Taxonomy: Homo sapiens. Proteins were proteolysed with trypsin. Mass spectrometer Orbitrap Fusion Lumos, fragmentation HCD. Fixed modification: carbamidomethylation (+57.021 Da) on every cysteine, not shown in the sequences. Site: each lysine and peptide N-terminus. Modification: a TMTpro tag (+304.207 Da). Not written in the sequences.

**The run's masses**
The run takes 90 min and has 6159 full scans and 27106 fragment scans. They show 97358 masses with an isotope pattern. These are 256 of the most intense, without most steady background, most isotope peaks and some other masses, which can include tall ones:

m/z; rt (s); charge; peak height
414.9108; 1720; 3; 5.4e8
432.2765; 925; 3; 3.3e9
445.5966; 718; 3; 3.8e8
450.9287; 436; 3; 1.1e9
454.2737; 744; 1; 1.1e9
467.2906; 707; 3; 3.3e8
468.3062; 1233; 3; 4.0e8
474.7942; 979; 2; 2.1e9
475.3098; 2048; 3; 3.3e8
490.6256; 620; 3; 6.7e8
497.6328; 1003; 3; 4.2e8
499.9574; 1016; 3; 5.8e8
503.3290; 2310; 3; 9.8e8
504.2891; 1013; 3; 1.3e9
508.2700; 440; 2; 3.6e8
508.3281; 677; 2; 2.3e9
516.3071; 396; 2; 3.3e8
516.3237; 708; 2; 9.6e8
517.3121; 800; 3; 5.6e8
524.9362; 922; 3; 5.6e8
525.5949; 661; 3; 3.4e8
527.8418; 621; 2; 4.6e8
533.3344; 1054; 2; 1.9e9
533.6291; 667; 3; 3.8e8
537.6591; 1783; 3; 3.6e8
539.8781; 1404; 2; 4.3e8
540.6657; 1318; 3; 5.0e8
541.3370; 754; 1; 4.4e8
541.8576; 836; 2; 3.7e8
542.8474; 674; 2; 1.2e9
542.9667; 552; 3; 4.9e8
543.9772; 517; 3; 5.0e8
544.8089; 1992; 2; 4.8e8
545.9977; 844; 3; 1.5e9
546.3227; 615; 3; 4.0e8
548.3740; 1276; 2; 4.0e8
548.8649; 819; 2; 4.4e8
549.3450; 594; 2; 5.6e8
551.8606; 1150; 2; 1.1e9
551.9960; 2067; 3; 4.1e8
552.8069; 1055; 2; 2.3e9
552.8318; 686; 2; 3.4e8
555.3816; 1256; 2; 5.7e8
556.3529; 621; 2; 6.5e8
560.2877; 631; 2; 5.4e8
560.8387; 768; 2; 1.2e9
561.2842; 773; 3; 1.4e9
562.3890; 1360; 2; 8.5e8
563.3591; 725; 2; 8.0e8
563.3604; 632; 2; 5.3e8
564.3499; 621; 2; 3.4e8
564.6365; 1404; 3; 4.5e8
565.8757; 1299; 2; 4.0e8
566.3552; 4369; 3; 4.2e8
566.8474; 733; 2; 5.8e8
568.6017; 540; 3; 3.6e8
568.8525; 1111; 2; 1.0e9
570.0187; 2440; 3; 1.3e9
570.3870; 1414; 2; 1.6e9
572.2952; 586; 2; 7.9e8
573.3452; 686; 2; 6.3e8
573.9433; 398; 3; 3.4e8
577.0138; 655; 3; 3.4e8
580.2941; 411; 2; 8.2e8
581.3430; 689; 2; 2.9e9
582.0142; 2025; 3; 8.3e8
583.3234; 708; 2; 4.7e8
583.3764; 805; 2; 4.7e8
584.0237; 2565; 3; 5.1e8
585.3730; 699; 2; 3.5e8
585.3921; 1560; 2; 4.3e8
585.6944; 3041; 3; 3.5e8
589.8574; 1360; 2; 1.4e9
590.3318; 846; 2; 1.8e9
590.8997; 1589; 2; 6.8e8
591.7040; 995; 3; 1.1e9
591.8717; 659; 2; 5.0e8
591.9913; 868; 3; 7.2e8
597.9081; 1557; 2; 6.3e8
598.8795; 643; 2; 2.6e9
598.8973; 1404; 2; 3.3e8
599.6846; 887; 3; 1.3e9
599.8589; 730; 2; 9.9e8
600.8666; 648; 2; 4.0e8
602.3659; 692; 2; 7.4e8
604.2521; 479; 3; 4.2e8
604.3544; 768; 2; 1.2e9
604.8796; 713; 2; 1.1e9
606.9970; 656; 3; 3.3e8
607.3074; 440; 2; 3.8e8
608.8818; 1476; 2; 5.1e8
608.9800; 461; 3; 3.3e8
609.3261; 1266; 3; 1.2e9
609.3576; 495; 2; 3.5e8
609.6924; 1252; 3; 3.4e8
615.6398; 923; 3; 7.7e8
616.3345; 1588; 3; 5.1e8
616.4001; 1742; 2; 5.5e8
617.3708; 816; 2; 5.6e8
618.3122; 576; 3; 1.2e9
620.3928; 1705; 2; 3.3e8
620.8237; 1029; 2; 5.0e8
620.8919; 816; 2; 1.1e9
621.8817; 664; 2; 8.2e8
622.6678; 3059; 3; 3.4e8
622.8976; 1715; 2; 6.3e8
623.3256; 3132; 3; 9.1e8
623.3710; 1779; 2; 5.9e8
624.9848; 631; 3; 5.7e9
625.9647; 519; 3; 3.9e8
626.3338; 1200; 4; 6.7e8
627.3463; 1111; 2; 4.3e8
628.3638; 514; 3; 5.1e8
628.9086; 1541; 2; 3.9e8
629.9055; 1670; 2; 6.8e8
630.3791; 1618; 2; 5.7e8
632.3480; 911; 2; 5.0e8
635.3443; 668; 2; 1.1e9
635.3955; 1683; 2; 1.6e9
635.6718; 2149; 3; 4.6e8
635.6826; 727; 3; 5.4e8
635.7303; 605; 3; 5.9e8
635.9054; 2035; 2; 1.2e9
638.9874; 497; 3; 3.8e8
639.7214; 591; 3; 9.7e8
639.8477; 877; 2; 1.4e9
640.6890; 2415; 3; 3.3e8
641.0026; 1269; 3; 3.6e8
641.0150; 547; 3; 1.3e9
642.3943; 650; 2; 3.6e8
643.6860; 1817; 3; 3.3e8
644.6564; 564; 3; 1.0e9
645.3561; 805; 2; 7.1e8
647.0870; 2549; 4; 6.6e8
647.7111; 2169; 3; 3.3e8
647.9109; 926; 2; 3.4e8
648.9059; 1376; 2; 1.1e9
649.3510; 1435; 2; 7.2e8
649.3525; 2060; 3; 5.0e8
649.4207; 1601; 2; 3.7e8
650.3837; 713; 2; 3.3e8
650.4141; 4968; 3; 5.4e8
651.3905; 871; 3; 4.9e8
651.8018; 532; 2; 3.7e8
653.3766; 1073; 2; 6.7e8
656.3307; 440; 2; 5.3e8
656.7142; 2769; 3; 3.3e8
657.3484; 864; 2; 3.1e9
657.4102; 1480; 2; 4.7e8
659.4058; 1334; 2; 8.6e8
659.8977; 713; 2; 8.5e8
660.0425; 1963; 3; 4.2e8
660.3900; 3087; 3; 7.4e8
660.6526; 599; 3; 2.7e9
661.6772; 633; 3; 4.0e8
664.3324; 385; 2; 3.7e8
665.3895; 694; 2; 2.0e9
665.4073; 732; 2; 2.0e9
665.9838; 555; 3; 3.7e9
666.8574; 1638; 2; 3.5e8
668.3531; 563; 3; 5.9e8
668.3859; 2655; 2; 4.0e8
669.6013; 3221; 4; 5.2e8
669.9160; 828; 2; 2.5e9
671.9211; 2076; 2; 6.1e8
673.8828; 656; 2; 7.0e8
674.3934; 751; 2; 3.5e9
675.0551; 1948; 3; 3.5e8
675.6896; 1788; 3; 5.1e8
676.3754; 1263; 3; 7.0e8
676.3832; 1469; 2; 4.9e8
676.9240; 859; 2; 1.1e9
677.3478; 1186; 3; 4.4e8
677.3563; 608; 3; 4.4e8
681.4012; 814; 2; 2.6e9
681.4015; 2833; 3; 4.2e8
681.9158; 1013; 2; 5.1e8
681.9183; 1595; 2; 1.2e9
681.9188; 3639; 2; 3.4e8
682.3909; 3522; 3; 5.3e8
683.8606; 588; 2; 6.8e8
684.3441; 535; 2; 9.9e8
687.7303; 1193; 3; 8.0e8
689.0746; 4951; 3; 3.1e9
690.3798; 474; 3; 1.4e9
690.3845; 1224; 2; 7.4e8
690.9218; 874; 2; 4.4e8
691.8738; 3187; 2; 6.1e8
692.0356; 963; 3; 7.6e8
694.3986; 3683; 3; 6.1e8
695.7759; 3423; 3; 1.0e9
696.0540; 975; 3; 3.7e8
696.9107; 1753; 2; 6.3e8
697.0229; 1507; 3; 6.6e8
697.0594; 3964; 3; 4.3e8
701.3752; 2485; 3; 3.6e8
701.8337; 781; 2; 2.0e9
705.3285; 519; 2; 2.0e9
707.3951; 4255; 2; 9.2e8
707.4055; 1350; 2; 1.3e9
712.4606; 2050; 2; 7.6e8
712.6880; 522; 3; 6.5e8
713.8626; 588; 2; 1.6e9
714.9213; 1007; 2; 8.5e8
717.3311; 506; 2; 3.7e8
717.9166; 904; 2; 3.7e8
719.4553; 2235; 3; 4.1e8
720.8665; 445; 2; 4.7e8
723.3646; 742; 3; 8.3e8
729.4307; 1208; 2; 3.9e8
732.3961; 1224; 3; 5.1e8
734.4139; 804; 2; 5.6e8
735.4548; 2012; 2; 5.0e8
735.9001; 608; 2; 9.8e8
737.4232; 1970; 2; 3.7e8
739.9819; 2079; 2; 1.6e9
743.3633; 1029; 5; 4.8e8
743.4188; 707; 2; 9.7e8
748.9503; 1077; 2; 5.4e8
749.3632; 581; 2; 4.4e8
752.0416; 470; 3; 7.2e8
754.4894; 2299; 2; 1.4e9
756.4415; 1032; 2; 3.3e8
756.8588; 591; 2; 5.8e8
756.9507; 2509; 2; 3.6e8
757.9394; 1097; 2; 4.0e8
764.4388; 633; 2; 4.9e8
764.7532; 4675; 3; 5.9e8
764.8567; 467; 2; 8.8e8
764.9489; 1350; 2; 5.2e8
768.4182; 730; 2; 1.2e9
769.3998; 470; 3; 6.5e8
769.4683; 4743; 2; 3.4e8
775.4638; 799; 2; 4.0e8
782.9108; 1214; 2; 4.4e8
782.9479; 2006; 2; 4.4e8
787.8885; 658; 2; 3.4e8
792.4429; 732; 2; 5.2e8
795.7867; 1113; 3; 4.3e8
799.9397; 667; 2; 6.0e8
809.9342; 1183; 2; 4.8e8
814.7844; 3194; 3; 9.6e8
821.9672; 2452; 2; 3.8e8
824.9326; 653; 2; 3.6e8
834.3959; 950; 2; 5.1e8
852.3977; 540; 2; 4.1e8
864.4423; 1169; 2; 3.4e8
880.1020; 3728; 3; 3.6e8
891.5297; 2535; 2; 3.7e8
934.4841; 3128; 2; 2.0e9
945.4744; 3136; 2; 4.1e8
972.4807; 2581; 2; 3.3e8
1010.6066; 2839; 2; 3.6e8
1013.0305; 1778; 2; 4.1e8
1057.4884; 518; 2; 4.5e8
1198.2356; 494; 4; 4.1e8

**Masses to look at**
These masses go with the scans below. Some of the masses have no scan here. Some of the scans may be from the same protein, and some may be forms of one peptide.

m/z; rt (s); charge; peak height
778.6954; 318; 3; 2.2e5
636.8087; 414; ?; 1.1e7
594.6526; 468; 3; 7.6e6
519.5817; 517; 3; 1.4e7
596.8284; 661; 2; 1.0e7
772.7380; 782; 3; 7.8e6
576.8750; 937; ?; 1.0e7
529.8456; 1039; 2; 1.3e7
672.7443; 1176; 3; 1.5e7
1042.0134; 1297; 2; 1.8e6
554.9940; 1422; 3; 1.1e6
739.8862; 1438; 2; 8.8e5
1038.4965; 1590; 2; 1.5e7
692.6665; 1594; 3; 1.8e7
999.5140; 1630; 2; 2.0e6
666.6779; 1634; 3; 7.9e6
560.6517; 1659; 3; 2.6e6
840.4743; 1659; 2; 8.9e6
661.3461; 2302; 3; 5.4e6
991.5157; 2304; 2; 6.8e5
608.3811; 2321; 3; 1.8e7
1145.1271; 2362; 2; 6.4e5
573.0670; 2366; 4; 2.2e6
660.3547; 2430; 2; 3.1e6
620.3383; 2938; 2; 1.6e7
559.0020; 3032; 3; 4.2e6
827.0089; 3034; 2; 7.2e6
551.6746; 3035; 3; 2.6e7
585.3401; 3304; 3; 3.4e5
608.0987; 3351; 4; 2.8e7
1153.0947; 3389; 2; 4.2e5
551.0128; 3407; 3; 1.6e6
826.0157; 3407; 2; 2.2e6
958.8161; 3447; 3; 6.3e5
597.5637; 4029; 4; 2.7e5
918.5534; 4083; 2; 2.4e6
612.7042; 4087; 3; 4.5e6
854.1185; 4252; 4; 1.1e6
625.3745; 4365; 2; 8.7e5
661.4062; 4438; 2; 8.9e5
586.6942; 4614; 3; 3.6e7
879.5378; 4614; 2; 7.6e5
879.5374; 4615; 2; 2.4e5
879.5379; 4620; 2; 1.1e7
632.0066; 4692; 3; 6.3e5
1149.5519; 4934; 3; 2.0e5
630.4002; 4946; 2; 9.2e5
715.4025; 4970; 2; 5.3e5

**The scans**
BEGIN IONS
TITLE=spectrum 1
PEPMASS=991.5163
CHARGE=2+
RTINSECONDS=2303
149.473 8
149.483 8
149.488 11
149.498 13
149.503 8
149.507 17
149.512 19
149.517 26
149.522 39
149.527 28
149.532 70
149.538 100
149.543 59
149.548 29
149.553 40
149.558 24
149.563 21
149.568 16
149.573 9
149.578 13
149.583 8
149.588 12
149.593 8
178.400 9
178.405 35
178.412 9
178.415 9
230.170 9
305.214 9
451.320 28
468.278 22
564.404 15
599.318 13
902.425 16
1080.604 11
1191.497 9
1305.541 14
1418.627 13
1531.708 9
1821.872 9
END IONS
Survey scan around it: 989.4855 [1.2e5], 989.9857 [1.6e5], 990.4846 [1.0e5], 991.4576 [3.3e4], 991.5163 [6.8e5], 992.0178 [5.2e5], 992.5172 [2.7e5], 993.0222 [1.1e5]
Fragment ions: 305.21 is intact tag; 451.32 is y1; 468.28 is b1; 564.40 is y2; 599.32 is b2; 902.43 is b5; 1080.60 is y6; 1191.50 is b7; 1305.54 is b8; 1418.63 is b9; 1531.71 is b10
Sequences that fit:
1) YMSTDCENLLK | 99%
Source protein: Serine/threonine-protein kinase MARK1 (MARK1, Q9P0L2) (or a close relative)

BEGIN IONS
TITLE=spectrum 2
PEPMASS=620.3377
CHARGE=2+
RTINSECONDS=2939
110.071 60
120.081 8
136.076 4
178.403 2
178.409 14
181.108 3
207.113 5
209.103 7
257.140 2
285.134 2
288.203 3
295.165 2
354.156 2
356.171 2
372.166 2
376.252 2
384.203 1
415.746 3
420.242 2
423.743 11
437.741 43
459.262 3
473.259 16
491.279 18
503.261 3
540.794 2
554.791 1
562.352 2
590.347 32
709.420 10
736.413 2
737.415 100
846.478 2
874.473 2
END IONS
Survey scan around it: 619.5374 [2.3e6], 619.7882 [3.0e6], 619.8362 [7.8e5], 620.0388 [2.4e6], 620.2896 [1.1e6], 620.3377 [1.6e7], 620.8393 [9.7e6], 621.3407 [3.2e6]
Fragment ions: 110.07 is H immonium; 120.08 is F immonium; 136.08 is Y immonium; 181.11 is int HA-CO; 209.10 is int HA; 257.14 is int FH-CO; 285.13 is int FH; 295.17 is y2; 356.17 is int FHA; 372.17 is int HAY; 376.25 is b1; 384.20 is int VFH; 437.74 is b5++; 473.26 is b6++; 491.28 is b2; 503.26 is y4; 554.79 is b7++; 562.35 is a3; 590.35 is b3; 709.42 is a4; 737.42 is b4; 846.48 is a5; 874.47 is b5
Sequences that fit:
1) ADVFHAYL | 99%
Source protein: Cullin-associated NEDD8-dissociated protein 1 (CAND1, Q86VP6)

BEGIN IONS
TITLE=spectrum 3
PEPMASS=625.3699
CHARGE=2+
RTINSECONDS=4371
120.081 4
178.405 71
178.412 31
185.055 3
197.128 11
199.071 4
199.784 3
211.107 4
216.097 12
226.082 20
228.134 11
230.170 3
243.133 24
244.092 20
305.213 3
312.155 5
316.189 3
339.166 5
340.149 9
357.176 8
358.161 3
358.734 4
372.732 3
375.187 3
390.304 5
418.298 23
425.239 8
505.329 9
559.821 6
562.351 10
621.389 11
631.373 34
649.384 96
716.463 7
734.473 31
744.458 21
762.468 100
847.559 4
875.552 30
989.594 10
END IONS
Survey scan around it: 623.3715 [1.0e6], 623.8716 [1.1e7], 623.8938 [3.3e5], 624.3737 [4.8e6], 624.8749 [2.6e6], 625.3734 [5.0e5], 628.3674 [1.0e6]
Fragment ions: 216.10 is int NE-CO; 226.08 is int NE-H2O; 228.13 is int LN; 243.13 is y2-H2O; 244.09 is int NE; 305.21 is intact tag; 357.18 is y3-H2O; 358.16 is y3-NH3; 375.19 is y3; 390.30 is a1; 418.30 is b1; 505.33 is b2; 562.35 is b3; 621.39 is a4; 631.37 is b4-H2O; 649.38 is b4; 734.47 is a5; 744.46 is b5-H2O; 762.47 is b5; 847.56 is a6; 875.55 is b6; 989.59 is b7
Sequences that fit:
1) ISGSILNEL | 99%
Source protein: Cullin-associated NEDD8-dissociated protein 1 (CAND1, Q86VP6)

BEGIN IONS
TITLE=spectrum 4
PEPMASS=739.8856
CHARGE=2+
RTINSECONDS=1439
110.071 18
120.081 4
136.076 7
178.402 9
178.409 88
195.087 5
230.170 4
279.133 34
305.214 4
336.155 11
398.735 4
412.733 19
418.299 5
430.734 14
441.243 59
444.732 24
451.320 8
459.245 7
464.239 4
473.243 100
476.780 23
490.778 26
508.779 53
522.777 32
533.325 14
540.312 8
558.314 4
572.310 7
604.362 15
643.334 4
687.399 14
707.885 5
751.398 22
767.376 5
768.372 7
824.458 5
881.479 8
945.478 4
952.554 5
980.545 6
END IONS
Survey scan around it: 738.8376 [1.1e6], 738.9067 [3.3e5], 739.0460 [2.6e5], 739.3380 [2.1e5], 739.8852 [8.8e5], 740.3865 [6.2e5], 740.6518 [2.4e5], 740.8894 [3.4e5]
Fragment ions: 110.07 is H immonium; 136.08 is Y immonium; 195.09 is int HG; 279.13 is y2; 305.21 is intact tag; 336.16 is y3; 418.30 is b1; 444.73 is b5++; 464.24 is b6-H2O++; 473.24 is b6++; 522.78 is b7++; 533.33 is b2; 572.31 is b8++; 604.36 is b3; 687.40 is b4-CH4SO; 707.89 is prec-CH4SO++; 751.40 is b4; 824.46 is b5-CH4SO; 881.48 is b6-CH4SO; 945.48 is b6; 980.55 is b7-CH4SO
Sequences that fit:
1) IDAM[+15.9949]HGVVGPY | 99%
Source protein: Phosphoglucomutase-1 (PGM1, P36871)

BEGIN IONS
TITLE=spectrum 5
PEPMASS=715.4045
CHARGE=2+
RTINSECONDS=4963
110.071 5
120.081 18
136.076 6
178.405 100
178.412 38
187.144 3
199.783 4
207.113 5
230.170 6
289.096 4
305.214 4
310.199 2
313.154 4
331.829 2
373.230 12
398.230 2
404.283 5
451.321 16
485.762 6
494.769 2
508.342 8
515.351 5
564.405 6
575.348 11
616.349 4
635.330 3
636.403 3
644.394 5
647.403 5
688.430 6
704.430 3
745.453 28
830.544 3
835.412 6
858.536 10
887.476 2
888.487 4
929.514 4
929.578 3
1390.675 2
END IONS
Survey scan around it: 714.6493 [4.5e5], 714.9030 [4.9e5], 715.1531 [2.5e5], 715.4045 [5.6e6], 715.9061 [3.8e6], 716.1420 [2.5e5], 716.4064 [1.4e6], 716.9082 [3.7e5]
Fragment ions: 120.08 is F immonium; 305.21 is intact tag; 313.15 is y2; 404.28 is b1; 575.35 is b3; 688.43 is b4; 745.45 is b5; 830.54 is a6; 858.54 is b6; 929.58 is b7
Sequences that fit:
1) VGNLGLATSFF | 99%
Source protein: ATP-dependent RNA helicase DDX3X (DDX3X, O00571) (or a close relative)

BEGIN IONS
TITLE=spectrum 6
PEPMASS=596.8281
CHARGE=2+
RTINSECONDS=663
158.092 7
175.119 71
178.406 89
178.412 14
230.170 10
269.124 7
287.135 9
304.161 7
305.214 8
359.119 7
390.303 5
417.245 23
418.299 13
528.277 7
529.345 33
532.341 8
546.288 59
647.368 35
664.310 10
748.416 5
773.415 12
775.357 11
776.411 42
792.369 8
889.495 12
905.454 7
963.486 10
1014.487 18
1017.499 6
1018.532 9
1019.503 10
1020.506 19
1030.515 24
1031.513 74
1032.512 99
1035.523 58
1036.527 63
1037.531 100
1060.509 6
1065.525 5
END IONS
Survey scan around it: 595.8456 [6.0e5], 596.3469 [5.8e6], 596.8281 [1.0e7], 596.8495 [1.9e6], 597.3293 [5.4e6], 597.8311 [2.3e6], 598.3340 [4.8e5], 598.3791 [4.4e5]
Fragment ions: 158.09 is y1-NH3; 175.12 is y1; 287.14 is y2-NH3; 304.16 is y2; 305.21 is intact tag; 359.12 is int NDE; 390.30 is a1; 417.25 is y3; 418.30 is b1; 528.28 is y4-H2O; 532.34 is b2; 546.29 is y4; 647.37 is b3; 748.42 is a4; 775.36 is y6; 776.41 is b4; 889.50 is b5; 1018.53 is b6
Sequences that fit:
1) INDEIER | 99%
Source protein: Guanine nucleotide-binding protein G(q) subunit alpha (GNAQ, P50148)

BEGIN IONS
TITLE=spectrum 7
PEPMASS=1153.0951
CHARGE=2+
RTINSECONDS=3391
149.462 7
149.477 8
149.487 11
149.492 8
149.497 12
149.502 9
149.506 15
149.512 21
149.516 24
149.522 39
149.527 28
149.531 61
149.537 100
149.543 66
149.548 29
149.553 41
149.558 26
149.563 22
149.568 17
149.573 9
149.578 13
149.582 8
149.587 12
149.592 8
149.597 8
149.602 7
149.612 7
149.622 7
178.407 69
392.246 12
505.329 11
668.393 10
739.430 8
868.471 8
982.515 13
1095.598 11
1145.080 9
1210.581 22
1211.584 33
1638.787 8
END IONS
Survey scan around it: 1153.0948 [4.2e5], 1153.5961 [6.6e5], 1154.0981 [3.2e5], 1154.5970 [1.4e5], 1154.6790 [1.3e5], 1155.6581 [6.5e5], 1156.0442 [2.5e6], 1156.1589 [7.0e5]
Fragment ions: 392.25 is b1; 505.33 is b2; 668.39 is b3; 739.43 is b4; 868.47 is b5; 982.52 is b6; 1095.60 is b7; 1210.58 is y11; 1211.58 is y11 isotope
Sequences that fit:
1) SLYAENLPGNVGEFTAYR | 90%
Source protein: Leukocyte receptor cluster member 8 (LENG8, Q96PV6)

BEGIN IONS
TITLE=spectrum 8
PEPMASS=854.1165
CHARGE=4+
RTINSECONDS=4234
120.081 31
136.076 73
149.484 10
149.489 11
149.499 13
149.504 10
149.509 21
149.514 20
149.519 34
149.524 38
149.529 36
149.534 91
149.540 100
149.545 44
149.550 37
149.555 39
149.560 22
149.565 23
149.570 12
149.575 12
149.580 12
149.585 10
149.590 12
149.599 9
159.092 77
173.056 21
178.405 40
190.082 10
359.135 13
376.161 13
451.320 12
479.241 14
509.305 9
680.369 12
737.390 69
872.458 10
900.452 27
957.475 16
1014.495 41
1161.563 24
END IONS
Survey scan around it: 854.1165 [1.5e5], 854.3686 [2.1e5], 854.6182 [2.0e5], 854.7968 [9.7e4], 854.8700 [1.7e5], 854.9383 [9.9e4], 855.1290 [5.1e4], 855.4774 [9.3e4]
Fragment ions: 120.08 is F immonium; 136.08 is Y immonium; 159.09 is W immonium; 173.06 is y2-NH3; 190.08 is y2; 359.14 is y3-NH3; 376.16 is y3; 509.31 is b2; 680.37 is b5; 737.39 is b6; 872.46 is a7; 900.45 is b7; 957.48 is b8; 1014.50 is b9; 1161.56 is b10
Sequences that fit:
1) GFGGGGYGGFYNSDGYGGNYNSQGVDWWGN | 90%
Source protein: ATP-dependent RNA helicase DDX3X (DDX3X, O00571) (or a close relative)

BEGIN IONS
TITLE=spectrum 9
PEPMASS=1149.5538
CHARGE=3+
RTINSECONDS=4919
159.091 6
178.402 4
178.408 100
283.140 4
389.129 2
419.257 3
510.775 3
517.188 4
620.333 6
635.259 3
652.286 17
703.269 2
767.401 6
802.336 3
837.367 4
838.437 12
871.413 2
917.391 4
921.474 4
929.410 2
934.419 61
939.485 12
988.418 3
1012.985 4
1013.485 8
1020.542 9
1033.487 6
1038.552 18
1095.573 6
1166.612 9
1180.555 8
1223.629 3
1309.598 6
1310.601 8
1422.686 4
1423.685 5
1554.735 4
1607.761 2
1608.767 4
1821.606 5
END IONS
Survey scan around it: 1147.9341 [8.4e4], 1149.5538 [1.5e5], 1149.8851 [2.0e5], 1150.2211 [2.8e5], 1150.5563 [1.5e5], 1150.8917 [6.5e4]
Fragment ions: 159.09 is W immonium; 283.14 is int PGQ; 389.13 is int GSED; 419.26 is b1; 620.33 is b3; 635.26 is y5-NH3; 652.29 is y5; 767.40 is b4; 837.37 is y7; 838.44 is b5; 917.39 is y8-NH3; 921.47 is b6-H2O; 934.42 is y8; 939.49 is b6; 1020.54 is b7-H2O; 1033.49 is y9; 1038.55 is b7; 1095.57 is b8; 1166.61 is b9; 1180.56 is y10; 1223.63 is b10; 1309.60 is y11; 1310.60 is y11 isotope; 1422.69 is y12; 1423.69 is y12 isotope; 1554.74 is b13; 1607.76 is y14; 1608.77 is y14 isotope
Sequences that fit:
1) NSNFATVGAGSEDWVNAIEFVPGQPYCGR | 99%
Source protein: E3 ubiquitin-protein ligase makorin-1 (MKRN1, Q9UHC7)

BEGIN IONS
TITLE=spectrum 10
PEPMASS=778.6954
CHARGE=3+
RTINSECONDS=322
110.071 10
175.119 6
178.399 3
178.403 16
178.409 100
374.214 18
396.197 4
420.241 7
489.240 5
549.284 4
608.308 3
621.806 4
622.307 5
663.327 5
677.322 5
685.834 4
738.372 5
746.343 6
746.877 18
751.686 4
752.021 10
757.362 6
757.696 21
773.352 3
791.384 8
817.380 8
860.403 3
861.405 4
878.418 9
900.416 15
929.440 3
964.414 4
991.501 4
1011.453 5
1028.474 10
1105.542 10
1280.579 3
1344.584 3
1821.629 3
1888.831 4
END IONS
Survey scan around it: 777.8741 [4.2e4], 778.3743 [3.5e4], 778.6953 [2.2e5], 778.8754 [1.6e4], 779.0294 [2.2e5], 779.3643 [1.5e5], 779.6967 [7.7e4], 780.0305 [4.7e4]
Fragment ions: 110.07 is H immonium; 175.12 is y1; 374.21 is y3; 420.24 is b1; 489.24 is y4; 549.28 is b2; 621.81 is b8++; 622.31 is b8++ isotope; 663.33 is b3; 677.32 is b9-NH3++; 685.83 is b9++; 746.34 is y6; 757.36 is prec-CH4SO+++; 791.38 is b4; 817.38 is y7; 860.40 is b5-H2O; 878.42 is b5; 900.42 is y8-CH4SO; 964.41 is y8; 991.50 is b6; 1028.47 is y9-CH4SO; 1105.54 is b7
Sequences that fit:
1) DENQSINHQM[+15.9949]AQEDAQR | 99%
Source protein: Annexin A7 (ANXA7, P20073)

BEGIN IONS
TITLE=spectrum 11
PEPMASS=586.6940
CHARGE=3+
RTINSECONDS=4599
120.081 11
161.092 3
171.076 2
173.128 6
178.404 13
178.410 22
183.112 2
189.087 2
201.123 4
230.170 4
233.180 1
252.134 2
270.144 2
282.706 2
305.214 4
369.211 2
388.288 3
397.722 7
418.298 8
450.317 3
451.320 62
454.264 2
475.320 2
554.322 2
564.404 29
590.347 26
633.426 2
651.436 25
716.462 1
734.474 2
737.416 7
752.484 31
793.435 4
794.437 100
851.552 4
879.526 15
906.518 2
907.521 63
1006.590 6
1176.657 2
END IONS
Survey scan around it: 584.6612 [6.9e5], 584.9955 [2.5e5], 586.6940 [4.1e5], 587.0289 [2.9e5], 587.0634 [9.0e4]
Fragment ions: 120.08 is F immonium; 161.09 is int TS-CO; 171.08 is int TS-H2O; 173.13 is int VT-CO; 183.11 is int VT-H2O; 189.09 is int TS; 201.12 is int VT; 282.71 is y2++; 305.21 is intact tag; 418.30 is b1; 451.32 is y1; 475.32 is b2; 564.40 is y2; 590.35 is b3; 633.43 is y3-H2O; 651.44 is y3; 734.47 is y4-H2O; 737.42 is b4; 752.48 is y4; 794.44 is b5; 851.55 is y5; 879.53 is a6; 907.52 is b6; 1006.59 is b7; 1176.66 is b9-H2O
Sequences that fit:
1) IGDFGLVTSLK | 99%
Source protein: Interferon-induced, double-stranded RNA-activated protein kinase (EIF2AK2, P19525)

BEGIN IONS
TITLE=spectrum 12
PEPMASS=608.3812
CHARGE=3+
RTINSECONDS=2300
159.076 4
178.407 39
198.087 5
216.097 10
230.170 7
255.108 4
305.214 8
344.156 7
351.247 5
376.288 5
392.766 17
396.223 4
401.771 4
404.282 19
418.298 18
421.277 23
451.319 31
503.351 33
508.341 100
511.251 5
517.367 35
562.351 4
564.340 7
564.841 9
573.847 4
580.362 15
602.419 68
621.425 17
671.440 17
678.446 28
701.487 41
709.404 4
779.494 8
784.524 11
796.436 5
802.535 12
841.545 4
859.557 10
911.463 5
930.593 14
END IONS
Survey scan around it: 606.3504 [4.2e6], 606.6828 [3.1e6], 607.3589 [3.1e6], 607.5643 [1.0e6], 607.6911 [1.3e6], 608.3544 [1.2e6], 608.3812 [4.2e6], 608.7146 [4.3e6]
Fragment ions: 159.08 is int TG; 198.09 is int NT-H2O; 216.10 is int NT; 305.21 is intact tag; 344.16 is int TGAN; 376.29 is a1; 404.28 is b1; 451.32 is y1; 503.35 is b2; 508.34 is y2; 602.42 is b3; 621.43 is y3; 678.45 is y4; 701.49 is b4; 779.49 is y5; 784.52 is b5-H2O; 802.54 is b5; 841.55 is b6-H2O; 859.56 is b6; 930.59 is b7
Sequences that fit:
1) VVVVTGANTGIGK | 99%
Source protein: Retinol dehydrogenase 11 (RDH11, Q8TC12)
Further peaks fit a co-eluting peptide: LVPGLQDSEEK/3 at m/z 608.35, with 517.37 is b2; 580.36 is y2; 671.44 is b4; 709.40 is y3; 796.44 is y4; 911.46 is y5

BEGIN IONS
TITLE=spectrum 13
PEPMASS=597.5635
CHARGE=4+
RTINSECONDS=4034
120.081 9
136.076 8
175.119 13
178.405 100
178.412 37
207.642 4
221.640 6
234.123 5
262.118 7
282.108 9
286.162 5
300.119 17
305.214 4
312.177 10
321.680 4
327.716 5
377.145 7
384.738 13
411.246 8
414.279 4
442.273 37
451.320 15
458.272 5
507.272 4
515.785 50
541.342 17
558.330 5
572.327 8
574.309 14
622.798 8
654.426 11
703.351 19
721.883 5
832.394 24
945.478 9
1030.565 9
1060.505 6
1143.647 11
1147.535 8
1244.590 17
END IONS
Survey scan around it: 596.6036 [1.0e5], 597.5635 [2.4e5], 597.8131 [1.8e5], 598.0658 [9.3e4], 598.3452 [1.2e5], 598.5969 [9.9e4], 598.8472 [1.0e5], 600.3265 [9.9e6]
Fragment ions: 120.08 is F immonium; 136.08 is Y immonium; 175.12 is y1; 221.64 is b1++; 234.12 is int NF-CO; 262.12 is int NF; 282.11 is int PSD-H2O; 300.12 is int PSD; 305.21 is intact tag; 312.18 is y2; 327.72 is b3++; 377.15 is int NFD; 384.74 is b4++; 411.25 is y3; 414.28 is a1; 442.27 is b1; 458.27 is b5++; 507.27 is b6-NH3++; 515.79 is b6++; 541.34 is b2; 572.33 is b7++; 574.31 is y4; 622.80 is y10++; 654.43 is b3; 703.35 is y5; 721.88 is b10++; 832.39 is y6; 945.48 is y7; 1030.57 is b6; 1060.51 is y8; 1143.65 is b7; 1147.54 is y9; 1244.59 is y10
Sequences that fit:
1) HVINFDLPSDIEEYVHR | 99%
Source protein: ATP-dependent RNA helicase DDX3X (DDX3X, O00571) (or a close relative)

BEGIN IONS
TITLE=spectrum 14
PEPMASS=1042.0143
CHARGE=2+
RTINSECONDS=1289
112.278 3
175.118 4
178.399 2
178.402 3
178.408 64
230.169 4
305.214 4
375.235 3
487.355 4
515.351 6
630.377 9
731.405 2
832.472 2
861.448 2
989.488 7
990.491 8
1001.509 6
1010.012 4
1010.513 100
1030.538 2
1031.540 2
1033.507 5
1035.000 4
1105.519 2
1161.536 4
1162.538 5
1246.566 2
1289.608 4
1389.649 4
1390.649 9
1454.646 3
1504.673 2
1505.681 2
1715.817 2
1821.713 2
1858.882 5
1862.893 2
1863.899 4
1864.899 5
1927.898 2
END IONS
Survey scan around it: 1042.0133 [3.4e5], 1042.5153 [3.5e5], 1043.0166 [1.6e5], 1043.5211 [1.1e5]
Fragment ions: 175.12 is y1; 305.21 is intact tag; 375.24 is y3; 487.36 is a2; 515.35 is b2; 630.38 is b3; 731.41 is y6; 832.47 is b5; 989.49 is y8; 990.49 is y8 isotope; 1010.01 is prec-CH4SO++; 1030.54 is b7-CH4SO; 1031.54 is b7-CH4SO isotope; 1033.51 is prec-NH3++; 1389.65 is y12-CH4SO; 1504.67 is y13-CH4SO; 1505.68 is y13-CH4SO isotope
Sequences that fit:
1) PIDTTM[+15.9949]DEEQVELSR | 85%
2) none of these | 15%
Source protein: Calcineurin B homologous protein 3 (TESC, Q96BS2)

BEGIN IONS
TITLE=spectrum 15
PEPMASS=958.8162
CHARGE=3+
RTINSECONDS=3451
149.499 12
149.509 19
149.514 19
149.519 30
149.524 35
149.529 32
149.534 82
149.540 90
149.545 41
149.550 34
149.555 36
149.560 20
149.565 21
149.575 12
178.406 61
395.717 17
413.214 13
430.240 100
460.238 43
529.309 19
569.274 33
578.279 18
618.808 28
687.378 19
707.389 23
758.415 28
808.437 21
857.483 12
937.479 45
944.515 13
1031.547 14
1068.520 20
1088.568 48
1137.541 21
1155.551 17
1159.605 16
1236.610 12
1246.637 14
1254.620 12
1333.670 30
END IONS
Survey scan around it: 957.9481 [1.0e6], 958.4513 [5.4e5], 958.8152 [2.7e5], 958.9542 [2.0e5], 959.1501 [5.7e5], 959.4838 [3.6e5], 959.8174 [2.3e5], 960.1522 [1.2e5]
Fragment ions: 413.21 is y4-NH3; 430.24 is y4; 529.31 is y5; 687.38 is y7; 707.39 is b4; 758.42 is y8; 808.44 is b5; 857.48 is y9; 937.48 is b6; 944.52 is y10; 1031.55 is y11; 1068.52 is b7; 1088.57 is y12; 1137.54 is b8-H2O; 1155.55 is b8; 1159.61 is y13; 1236.61 is b9-H2O; 1246.64 is y14; 1254.62 is b9; 1333.67 is y15
Sequences that fit:
1) DSSLTEMSVSSISSAGSSVASAVPSAR | 99%
Source protein: Serine/threonine-protein kinase MARK1 (MARK1, Q9P0L2)

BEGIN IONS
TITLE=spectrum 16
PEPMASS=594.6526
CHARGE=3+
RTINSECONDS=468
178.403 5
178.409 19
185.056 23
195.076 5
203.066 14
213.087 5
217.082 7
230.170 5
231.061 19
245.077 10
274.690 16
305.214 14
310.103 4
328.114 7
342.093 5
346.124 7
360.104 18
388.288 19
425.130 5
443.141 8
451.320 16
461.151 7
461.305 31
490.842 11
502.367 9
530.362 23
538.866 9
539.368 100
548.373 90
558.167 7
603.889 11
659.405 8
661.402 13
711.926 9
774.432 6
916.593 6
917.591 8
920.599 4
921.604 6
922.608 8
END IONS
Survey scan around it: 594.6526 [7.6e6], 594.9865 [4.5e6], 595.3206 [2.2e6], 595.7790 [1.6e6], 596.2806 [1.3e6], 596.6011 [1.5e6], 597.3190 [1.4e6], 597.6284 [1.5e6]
Fragment ions: no assignments
Sequences that fit: unidentified

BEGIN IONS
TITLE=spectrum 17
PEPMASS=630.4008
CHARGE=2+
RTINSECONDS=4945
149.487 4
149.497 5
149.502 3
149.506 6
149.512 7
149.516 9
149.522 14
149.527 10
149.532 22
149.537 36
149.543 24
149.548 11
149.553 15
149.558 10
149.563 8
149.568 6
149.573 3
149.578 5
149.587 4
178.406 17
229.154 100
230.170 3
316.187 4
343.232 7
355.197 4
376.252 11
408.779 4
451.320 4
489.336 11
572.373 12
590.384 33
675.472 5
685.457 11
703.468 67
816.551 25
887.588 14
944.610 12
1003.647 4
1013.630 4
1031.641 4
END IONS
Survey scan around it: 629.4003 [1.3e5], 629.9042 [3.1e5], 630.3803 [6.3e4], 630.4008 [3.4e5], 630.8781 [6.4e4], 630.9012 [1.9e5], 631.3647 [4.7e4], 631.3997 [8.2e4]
Fragment ions: 229.15 is y2; 316.19 is y3; 355.20 is y4-H2O; 376.25 is b1; 489.34 is b2; 572.37 is b3-H2O; 590.38 is b3; 675.47 is a4; 685.46 is b4-H2O; 703.47 is b4; 816.55 is b5; 887.59 is b6; 944.61 is b7; 1003.65 is a8; 1013.63 is b8-H2O; 1031.64 is b8
Sequences that fit:
1) ALTLIAGSPL | 99%
Source protein: Cullin-associated NEDD8-dissociated protein 1 (CAND1, Q86VP6)

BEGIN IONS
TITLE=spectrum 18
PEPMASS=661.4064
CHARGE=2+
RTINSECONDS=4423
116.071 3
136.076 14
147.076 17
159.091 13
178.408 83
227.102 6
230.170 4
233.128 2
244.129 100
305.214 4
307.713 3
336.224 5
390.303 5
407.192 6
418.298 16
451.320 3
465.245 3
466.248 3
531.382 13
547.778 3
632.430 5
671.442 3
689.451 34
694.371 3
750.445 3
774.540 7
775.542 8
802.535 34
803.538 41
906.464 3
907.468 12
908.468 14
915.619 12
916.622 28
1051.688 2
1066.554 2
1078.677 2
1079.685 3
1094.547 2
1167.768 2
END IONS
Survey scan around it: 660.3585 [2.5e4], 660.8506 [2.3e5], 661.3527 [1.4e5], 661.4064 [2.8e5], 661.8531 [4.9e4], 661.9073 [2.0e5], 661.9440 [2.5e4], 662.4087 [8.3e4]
Fragment ions: 136.08 is Y immonium; 147.08 is y1; 227.10 is y2-NH3; 244.13 is y2; 305.21 is intact tag; 390.30 is a1; 407.19 is y3; 418.30 is b1; 531.38 is b2; 632.43 is b3; 671.44 is b4-H2O; 689.45 is b4; 774.54 is a5; 802.54 is b5; 915.62 is b6; 1078.68 is b7
Sequences that fit:
1) LITGIIYPQ | 99%
Source protein: Calpain-7 (CAPN7, Q9Y6W3)

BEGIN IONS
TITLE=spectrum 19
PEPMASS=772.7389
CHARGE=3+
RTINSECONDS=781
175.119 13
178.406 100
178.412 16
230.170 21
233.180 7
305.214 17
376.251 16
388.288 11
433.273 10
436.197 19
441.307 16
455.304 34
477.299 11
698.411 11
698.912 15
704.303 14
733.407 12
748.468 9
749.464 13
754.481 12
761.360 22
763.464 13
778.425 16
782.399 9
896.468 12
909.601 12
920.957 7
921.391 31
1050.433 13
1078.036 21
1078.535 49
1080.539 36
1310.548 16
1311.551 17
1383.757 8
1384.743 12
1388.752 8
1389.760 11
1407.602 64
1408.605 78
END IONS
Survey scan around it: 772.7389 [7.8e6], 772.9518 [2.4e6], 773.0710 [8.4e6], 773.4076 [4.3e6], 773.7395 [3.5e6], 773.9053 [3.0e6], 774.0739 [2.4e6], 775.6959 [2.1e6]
Fragment ions: 175.12 is y1; 305.21 is intact tag; 376.25 is b1; 436.20 is y3; 455.30 is b3++; 477.30 is b2; 698.41 is b7++; 698.91 is b7++ isotope; 704.30 is y11++; 761.36 is y6; 778.43 is b8++; 909.60 is b3; 921.39 is y7; 1050.43 is y8; 1310.55 is y10; 1311.55 is y10 isotope; 1407.60 is y11; 1408.61 is y11 isotope
Sequences that fit:
1) ATKPPYECPVETCR | 99%
Source protein: Peregrin (BRPF1, P55201)

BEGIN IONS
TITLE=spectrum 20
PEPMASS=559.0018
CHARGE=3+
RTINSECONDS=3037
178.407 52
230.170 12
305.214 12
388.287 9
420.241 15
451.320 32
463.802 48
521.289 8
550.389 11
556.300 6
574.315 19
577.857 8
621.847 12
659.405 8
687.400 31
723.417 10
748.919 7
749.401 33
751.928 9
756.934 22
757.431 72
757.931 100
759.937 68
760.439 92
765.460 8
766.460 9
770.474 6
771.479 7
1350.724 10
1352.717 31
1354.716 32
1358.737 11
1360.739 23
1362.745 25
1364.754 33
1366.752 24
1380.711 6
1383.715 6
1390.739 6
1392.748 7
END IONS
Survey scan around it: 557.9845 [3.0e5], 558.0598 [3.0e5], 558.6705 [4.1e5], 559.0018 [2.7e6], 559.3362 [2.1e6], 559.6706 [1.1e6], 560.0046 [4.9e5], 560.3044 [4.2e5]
Fragment ions: no assignments
Sequences that fit: not identified

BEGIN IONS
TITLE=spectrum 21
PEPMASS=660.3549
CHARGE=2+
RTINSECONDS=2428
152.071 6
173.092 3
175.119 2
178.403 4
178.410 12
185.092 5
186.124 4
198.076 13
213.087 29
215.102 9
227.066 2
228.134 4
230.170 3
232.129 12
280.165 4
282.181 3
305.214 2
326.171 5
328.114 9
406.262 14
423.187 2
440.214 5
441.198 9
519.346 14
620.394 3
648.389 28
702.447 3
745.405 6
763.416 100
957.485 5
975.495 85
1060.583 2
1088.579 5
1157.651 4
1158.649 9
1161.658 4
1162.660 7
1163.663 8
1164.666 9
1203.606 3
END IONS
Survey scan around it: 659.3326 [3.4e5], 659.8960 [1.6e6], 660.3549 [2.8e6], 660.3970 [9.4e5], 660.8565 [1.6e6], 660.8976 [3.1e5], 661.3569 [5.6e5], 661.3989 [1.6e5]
Fragment ions: 185.09 is int DP-CO; 213.09 is int DP; 215.10 is y2-NH3; 228.13 is int LN; 232.13 is y2; 305.21 is intact tag; 326.17 is int PDL; 328.11 is int DPD; 406.26 is b1; 440.21 is int PDLN; 441.20 is int DPDL; 519.35 is b2; 620.39 is a3; 648.39 is b3; 745.41 is b4-H2O; 763.42 is b4; 957.49 is b6-H2O; 975.50 is b6; 1060.58 is a7; 1088.58 is b7
Sequences that fit:
1) TLEDPDLNV | 99%
Source protein: Cullin-associated NEDD8-dissociated protein 1 (CAND1, Q86VP6)

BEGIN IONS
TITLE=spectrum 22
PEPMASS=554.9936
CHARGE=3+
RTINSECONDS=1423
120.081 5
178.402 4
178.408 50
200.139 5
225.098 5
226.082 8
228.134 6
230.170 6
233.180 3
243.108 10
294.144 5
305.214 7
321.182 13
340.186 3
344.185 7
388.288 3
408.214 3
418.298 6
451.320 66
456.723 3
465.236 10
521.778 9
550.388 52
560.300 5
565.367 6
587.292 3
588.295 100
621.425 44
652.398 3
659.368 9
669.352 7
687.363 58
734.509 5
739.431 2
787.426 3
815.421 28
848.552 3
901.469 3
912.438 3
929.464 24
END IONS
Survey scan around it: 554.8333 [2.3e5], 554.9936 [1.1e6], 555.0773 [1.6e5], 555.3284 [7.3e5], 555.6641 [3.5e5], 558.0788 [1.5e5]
Fragment ions: 200.14 is int VQ-CO; 228.13 is int VQ; 243.11 is int QN; 305.21 is intact tag; 451.32 is y1; 550.39 is y2; 560.30 is a3; 588.30 is b3; 621.43 is y3; 659.37 is a4; 669.35 is b4-H2O; 687.36 is b4; 734.51 is y4; 787.43 is a5; 815.42 is b5; 848.55 is y5; 901.47 is a6; 912.44 is b6-NH3; 929.46 is b6
Sequences that fit:
1) N[-17.0265]GEVQNLAVK | 70%
2) none of these | 30%
Source protein: Cullin-associated NEDD8-dissociated protein 1 (CAND1, Q86VP6) (or a close relative), if the peptide is right

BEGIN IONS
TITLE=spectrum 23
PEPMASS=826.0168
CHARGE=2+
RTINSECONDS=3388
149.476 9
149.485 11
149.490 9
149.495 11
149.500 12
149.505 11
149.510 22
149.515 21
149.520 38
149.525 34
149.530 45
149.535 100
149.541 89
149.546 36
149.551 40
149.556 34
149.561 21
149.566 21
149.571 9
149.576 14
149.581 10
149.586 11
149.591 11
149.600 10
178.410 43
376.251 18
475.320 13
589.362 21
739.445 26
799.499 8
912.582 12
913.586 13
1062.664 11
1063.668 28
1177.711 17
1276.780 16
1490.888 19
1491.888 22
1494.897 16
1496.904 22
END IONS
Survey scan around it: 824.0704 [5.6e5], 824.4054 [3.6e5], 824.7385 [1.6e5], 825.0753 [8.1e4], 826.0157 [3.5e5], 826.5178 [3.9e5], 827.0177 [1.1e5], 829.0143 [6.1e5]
Fragment ions: 376.25 is b1; 475.32 is b2; 589.36 is b3; 739.45 is y7; 799.50 is b5; 912.58 is b6; 913.59 is b6 isotope; 1062.66 is y10
Sequences that fit:
1) AVNPIIPPTGLVR | 90%
Source protein: DNA-directed RNA polymerase III subunit RPC6 (POLR3F, Q9H1D9)

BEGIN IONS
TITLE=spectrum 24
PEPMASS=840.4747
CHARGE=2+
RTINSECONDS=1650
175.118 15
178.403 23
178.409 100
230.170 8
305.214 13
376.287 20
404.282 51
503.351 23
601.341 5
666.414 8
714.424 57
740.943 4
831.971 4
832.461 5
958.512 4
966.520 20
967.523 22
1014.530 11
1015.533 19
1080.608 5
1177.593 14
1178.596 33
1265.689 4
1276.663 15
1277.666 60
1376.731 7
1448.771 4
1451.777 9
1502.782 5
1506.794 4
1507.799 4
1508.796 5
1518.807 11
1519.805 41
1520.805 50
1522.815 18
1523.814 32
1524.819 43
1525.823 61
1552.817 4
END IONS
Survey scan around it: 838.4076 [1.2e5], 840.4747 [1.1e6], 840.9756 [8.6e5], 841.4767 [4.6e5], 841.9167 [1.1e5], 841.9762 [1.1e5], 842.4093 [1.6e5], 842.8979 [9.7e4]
Fragment ions: 175.12 is y1; 305.21 is intact tag; 376.29 is a1; 404.28 is b1; 503.35 is b2; 601.34 is y5; 666.41 is b3; 714.42 is y6; 966.52 is b7; 967.52 is b7 isotope; 1014.53 is y10; 1177.59 is y11; 1276.66 is y12
Sequences that fit:
1) VVYGGADIGQQIR | 99%
Source protein: ATP-dependent RNA helicase DDX3X (DDX3X, O00571) (or a close relative)

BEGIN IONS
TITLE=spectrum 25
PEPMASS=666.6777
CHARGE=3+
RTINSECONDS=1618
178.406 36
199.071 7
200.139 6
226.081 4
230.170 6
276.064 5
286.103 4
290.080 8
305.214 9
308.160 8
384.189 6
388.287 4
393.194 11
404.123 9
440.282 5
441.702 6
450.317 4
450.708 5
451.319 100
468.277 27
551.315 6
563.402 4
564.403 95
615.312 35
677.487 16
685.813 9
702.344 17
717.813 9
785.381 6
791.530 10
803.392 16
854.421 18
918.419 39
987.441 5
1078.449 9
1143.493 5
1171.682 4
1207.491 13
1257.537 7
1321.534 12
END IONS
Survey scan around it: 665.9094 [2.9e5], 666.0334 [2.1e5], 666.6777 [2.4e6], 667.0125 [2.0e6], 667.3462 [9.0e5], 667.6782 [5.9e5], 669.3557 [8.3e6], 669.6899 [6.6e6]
Compared with scan 1, the neutral mass is about 15.99 Da heavier. The peaks in common include that scan's b1, y1 and y2. Shifted by that mass: that scan's b2 to 615.31, b5 to 918.42, b7 to 1207.49, b8 to 1321.53.
Fragment ions: 276.06 is int DC; 290.08 is int CE; 305.21 is intact tag; 404.12 is int CEN; 440.28 is a1; 451.32 is y1; 468.28 is b1; 551.32 is b2-CH4SO; 564.40 is y2; 615.31 is b2; 677.49 is y3; 702.34 is b3; 785.38 is b4-H2O; 791.53 is y4; 803.39 is b4; 854.42 is b5-CH4SO; 918.42 is b5; 1078.45 is b6; 1143.49 is b7-CH4SO; 1207.49 is b7; 1257.54 is b8-CH4SO; 1321.53 is b8
Sequences that fit:
1) YM[+15.9949]STDCENLLK | 99%
Source protein: Serine/threonine-protein kinase MARK1 (MARK1, Q9P0L2) (or a close relative)

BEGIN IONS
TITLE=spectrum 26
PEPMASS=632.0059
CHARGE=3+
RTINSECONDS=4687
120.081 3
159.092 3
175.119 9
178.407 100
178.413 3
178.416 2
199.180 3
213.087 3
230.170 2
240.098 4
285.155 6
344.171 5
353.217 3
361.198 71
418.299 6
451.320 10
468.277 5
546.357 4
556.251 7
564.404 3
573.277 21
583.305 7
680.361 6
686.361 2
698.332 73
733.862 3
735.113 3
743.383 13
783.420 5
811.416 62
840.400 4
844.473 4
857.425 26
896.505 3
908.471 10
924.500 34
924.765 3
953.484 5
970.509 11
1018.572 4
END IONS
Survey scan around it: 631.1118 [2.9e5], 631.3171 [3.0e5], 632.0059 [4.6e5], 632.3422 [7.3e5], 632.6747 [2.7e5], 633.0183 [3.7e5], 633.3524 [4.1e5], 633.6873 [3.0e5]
Fragment ions: 159.09 is W immonium; 175.12 is y1; 213.09 is int PD; 285.16 is int ING; 344.17 is y2-NH3; 361.20 is y2; 468.28 is b1; 556.25 is y4-NH3; 573.28 is y4; 583.31 is b2; 686.36 is y5; 698.33 is b3; 743.38 is y6; 783.42 is a4; 811.42 is b4; 840.40 is y7-NH3; 857.43 is y7; 896.51 is a5; 924.50 is b5; 953.48 is y8-NH3; 970.51 is y8
Sequences that fit:
1) YDDILINGLPDWR | 99%
Source protein: DnaJ homolog subfamily C member 1 (DNAJC1, Q96KC8)

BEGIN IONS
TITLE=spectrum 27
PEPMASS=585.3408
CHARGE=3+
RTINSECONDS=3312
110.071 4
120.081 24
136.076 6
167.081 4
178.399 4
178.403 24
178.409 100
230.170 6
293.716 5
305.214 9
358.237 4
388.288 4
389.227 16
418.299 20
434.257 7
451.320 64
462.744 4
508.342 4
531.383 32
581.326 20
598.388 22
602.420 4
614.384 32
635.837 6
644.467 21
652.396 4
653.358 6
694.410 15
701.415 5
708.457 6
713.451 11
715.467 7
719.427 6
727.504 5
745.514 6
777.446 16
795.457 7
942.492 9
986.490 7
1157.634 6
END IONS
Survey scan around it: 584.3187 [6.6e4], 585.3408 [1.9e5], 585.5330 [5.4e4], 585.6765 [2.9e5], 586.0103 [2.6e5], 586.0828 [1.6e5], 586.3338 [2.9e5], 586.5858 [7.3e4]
Fragment ions: 120.08 is F immonium; 136.08 is Y immonium; 305.21 is intact tag; 434.26 is b1; 451.32 is y1; 581.33 is b2; 614.38 is y2; 694.41 is b3; 713.45 is y3; 777.45 is b4-H2O; 795.46 is b4; 942.49 is b5
Sequences that fit:
1) EFITM[+15.9949]VVYK | 99%
Source protein: Calpain-7 (CAPN7, Q9Y6W3)

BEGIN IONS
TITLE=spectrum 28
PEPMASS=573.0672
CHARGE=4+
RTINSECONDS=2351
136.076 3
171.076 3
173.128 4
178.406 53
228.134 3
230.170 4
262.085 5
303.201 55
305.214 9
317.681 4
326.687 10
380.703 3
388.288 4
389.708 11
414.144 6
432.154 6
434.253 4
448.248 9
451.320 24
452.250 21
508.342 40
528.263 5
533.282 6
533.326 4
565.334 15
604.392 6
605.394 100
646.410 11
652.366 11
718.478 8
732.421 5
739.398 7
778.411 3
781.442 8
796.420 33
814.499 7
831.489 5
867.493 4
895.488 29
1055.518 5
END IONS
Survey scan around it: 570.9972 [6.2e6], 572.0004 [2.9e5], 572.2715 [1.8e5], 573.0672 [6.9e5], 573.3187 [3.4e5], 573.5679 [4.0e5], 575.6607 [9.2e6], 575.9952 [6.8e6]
Fragment ions: 228.13 is int VQ; 262.09 is int CT; 303.20 is y3++; 305.21 is intact tag; 451.32 is y1; 452.25 is b1; 508.34 is y2; 565.33 is b2; 605.39 is y3; 652.37 is b3; 718.48 is y4; 732.42 is b5-CH4SO; 739.40 is b4; 778.41 is b5-H2O; 796.42 is b5; 831.49 is b6-CH4SO; 867.49 is a6; 895.49 is b6; 1055.52 is b7
Sequences that fit:
1) M[+15.9949]LSSGVCTSTVQLPGK | 99%
Source protein: Retinol dehydrogenase 11 (RDH11, Q8TC12)

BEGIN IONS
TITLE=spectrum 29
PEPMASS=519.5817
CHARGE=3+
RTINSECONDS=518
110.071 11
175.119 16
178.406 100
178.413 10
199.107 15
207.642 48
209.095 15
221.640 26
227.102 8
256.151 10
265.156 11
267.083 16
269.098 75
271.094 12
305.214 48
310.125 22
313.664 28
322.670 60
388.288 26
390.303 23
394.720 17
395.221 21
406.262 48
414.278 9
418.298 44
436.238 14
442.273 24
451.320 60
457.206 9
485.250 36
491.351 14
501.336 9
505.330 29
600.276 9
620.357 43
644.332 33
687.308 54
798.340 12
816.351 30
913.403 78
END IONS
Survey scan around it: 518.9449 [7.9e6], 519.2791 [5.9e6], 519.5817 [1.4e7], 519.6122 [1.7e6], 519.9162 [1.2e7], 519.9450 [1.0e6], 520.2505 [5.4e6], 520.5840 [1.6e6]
Fragment ions: 110.07 is H immonium; 175.12 is y1; 221.64 is b1++; 256.15 is b2-H2O++; 265.16 is b2++; 305.21 is intact tag; 313.66 is b3-H2O++; 322.67 is b3++; 414.28 is a1; 442.27 is b1; 457.21 is y7++; 485.25 is y3; 600.28 is y4; 644.33 is b3; 687.31 is y5; 798.34 is y6-H2O; 816.35 is y6; 913.40 is y7
Sequences that fit:
1) HSDPESDFYR | 99%
Source protein: STAGA complex 65 subunit gamma (SUPT7L, O94864)

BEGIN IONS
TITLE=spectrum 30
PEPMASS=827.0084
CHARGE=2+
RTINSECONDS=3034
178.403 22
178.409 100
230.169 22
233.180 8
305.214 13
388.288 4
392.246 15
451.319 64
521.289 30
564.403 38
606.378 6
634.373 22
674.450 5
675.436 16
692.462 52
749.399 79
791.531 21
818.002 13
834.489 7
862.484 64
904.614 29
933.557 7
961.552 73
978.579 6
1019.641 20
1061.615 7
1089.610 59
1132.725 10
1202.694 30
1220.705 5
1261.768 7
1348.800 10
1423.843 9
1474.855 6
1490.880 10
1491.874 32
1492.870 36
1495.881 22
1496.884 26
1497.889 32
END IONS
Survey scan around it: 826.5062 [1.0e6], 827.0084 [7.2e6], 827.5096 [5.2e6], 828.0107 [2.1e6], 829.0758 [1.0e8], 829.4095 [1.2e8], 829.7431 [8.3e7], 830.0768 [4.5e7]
Fragment ions: 305.21 is intact tag; 392.25 is b1; 451.32 is y1; 521.29 is b2; 564.40 is y2; 606.38 is a3; 634.37 is b3; 674.45 is y3-H2O; 675.44 is y3-NH3; 692.46 is y3; 749.40 is b4; 791.53 is y4; 818.00 is prec-H2O++; 834.49 is a5; 862.48 is b5; 904.61 is y5; 933.56 is a6; 961.55 is b6; 1019.64 is y6; 1061.62 is a7; 1089.61 is b7; 1132.73 is y7; 1202.69 is b8; 1261.77 is y8
Sequences that fit:
1) SEIDLVQIK | 99%
Source protein: Annexin A7 (ANXA7, P20073)

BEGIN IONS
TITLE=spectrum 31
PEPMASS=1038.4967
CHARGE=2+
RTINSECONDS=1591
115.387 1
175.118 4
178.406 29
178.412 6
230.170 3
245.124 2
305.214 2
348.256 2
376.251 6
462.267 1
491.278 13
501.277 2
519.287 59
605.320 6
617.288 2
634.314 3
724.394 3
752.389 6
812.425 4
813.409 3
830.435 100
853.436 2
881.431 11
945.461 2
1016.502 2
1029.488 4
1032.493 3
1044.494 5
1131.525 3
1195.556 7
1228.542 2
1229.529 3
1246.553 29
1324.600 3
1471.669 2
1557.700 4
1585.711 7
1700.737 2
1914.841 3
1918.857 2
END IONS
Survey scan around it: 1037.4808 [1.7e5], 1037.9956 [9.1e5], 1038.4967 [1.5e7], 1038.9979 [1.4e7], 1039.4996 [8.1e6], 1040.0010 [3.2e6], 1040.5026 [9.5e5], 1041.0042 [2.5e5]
Fragment ions: 175.12 is y1; 245.12 is y2-NH3; 305.21 is intact tag; 348.26 is a1; 376.25 is b1; 462.27 is y4; 491.28 is b2; 501.28 is y5-H2O; 519.29 is y5; 605.32 is b3; 617.29 is y6-NH3; 634.31 is y6; 724.39 is a4; 752.39 is b4; 812.43 is y8-H2O; 813.41 is y8-NH3; 830.44 is y8; 853.44 is a5; 881.43 is b5; 945.46 is y9; 1016.50 is a6; 1029.49 is prec-H2O++; 1032.49 is y10; 1044.49 is b6; 1131.53 is b7; 1195.56 is y11; 1228.54 is b8-H2O; 1229.53 is b8-NH3; 1246.55 is b8; 1324.60 is y12; 1471.67 is y13; 1557.70 is b11; 1585.71 is y14; 1700.74 is y15
Sequences that fit:
1) ADNFEYSDPVDGSISR | 99%
Source protein: Phosphoglucomutase-1 (PGM1, P36871)

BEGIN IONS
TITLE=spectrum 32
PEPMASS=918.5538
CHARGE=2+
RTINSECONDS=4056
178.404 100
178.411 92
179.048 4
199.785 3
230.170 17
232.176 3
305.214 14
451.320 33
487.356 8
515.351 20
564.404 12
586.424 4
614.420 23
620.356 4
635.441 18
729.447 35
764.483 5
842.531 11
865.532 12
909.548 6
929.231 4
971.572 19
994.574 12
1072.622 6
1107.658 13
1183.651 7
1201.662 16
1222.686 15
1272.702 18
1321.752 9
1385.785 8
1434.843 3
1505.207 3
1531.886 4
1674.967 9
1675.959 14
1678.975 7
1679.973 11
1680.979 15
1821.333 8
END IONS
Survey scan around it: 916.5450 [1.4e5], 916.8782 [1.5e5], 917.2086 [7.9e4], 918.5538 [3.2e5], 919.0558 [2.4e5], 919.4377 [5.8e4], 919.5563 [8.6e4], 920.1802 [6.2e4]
Fragment ions: 305.21 is intact tag; 451.32 is y1; 487.36 is a2; 515.35 is b2; 564.40 is y2; 586.42 is a3; 614.42 is b3; 635.44 is y3; 729.45 is b4; 764.48 is y4; 842.53 is b5; 865.53 is y5; 909.55 is prec-H2O++; 971.57 is b6; 994.57 is y6; 1072.62 is b7; 1107.66 is y7; 1183.65 is b8-H2O; 1201.66 is b8; 1222.69 is y8; 1272.70 is b9; 1321.75 is y9; 1385.79 is b10; 1434.84 is y10
Sequences that fit:
1) PLVDIETEALK | 99%
Source protein: Lipoamide acyltransferase component of branched-chain alpha-keto acid dehydrogenase complex, mitochondrial (DBT, P11182)

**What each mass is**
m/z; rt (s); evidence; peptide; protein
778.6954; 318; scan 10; DENQSINHQM[+15.9949]AQEDAQR; ANXA7
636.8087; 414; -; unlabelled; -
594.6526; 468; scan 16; unlabelled; -
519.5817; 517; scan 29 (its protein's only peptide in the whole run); HSDPESDFYR; SUPT7L (rests on one peptide)
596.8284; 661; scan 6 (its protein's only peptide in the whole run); INDEIER; GNAQ (rests on one peptide)
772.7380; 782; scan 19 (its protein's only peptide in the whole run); ATKPPYECPVETCR; BRPF1 (rests on one peptide)
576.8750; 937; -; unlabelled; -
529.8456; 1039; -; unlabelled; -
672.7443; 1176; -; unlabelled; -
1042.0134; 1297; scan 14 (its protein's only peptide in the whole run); PIDTTM[+15.9949]DEEQVELSR; TESC (rests on one peptide)
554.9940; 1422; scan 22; N[-17.0265]GEVQNLAVK (uncertain); CAND1 (or a close relative), if the peptide is right
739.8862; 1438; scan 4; IDAM[+15.9949]HGVVGPY; PGM1
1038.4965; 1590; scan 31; ADNFEYSDPVDGSISR; PGM1
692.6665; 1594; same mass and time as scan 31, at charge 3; ADNFEYSDPVDGSISR; PGM1
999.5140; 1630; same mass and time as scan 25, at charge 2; YM[+15.9949]STDCENLLK; MARK1 (or a close relative)
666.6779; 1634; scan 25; YM[+15.9949]STDCENLLK; MARK1 (or a close relative)
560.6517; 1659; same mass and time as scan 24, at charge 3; VVYGGADIGQQIR; DDX3X (or a close relative)
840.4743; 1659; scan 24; VVYGGADIGQQIR; DDX3X (or a close relative)
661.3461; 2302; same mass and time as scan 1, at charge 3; YMSTDCENLLK; MARK1 (or a close relative)
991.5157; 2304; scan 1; YMSTDCENLLK; MARK1 (or a close relative)
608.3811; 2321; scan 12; VVVVTGANTGIGK; RDH11
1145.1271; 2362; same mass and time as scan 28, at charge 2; M[+15.9949]LSSGVCTSTVQLPGK; RDH11
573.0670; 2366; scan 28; M[+15.9949]LSSGVCTSTVQLPGK; RDH11
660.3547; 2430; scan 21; TLEDPDLNV; CAND1
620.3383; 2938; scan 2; ADVFHAYL; CAND1
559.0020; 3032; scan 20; unlabelled; -
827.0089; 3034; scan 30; SEIDLVQIK; ANXA7
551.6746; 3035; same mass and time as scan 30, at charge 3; SEIDLVQIK; ANXA7
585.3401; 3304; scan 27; EFITM[+15.9949]VVYK; CAPN7
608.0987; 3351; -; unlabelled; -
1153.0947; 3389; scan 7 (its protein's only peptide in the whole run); SLYAENLPGNVGEFTAYR; LENG8 (rests on one peptide)
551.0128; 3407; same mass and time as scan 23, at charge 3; AVNPIIPPTGLVR; POLR3F
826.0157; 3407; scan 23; AVNPIIPPTGLVR; POLR3F
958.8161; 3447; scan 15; DSSLTEMSVSSISSAGSSVASAVPSAR; MARK1
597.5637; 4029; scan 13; HVINFDLPSDIEEYVHR; DDX3X (or a close relative)
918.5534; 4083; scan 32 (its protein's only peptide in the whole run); PLVDIETEALK; DBT (rests on one peptide)
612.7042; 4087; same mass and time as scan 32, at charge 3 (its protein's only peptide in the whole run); PLVDIETEALK; DBT (rests on one peptide)
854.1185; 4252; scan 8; GFGGGGYGGFYNSDGYGGNYNSQGVDWWGN; DDX3X (or a close relative)
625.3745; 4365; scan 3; ISGSILNEL; CAND1
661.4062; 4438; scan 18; LITGIIYPQ; CAPN7
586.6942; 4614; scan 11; IGDFGLVTSLK; EIF2AK2
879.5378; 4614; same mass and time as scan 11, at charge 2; IGDFGLVTSLK; EIF2AK2
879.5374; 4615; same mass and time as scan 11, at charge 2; IGDFGLVTSLK; EIF2AK2
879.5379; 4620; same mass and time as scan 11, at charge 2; IGDFGLVTSLK; EIF2AK2
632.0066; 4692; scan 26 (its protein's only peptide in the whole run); YDDILINGLPDWR; DNAJC1 (rests on one peptide)
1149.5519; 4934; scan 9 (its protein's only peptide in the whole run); NSNFATVGAGSEDWVNAIEFVPGQPYCGR; MKRN1 (rests on one peptide)
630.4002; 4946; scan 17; ALTLIAGSPL; CAND1
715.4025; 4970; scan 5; VGNLGLATSFF; DDX3X (or a close relative)

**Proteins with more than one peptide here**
- Scans 1, 15 and 25: 2 peptides of Serine/threonine-protein kinase MARK1 (MARK1, Q9P0L2). These scans cover residues 279-289 and 522-548 of its 795 residues. 1 of the peptides could also come from a close relative.
- Scans 2, 3, 17 and 21: 4 peptides of Cullin-associated NEDD8-dissociated protein 1 (CAND1, Q86VP6). These scans cover residues 392-399, 631-640, 730-738 and 1014-1022 of its 1230 residues. Scan 22 may belong here too.
- Scans 4 and 31: 2 peptides of Phosphoglucomutase-1 (PGM1, P36871). These scans cover residues 222-232 and 471-486 of its 562 residues.
- Scans 5, 8, 13 and 24: 4 peptides of ATP-dependent RNA helicase DDX3X (DDX3X, O00571). These scans cover residues 299-311, 512-528, 535-545 and 633-662 of its 662 residues. Each could also come from a close relative.
- Scans 10 and 30: 2 peptides of Annexin A7 (ANXA7, P20073). These scans cover residues 332-348 and 447-455 of its 488 residues.
- Scans 12 and 28: 2 peptides of Retinol dehydrogenase 11 (RDH11, Q8TC12). These scans cover residues 27-55 of its 318 residues.
- Scans 18 and 27: 2 peptides of Calpain-7 (CAPN7, Q9Y6W3). These scans cover residues 310-318 and 604-612 of its 813 residues.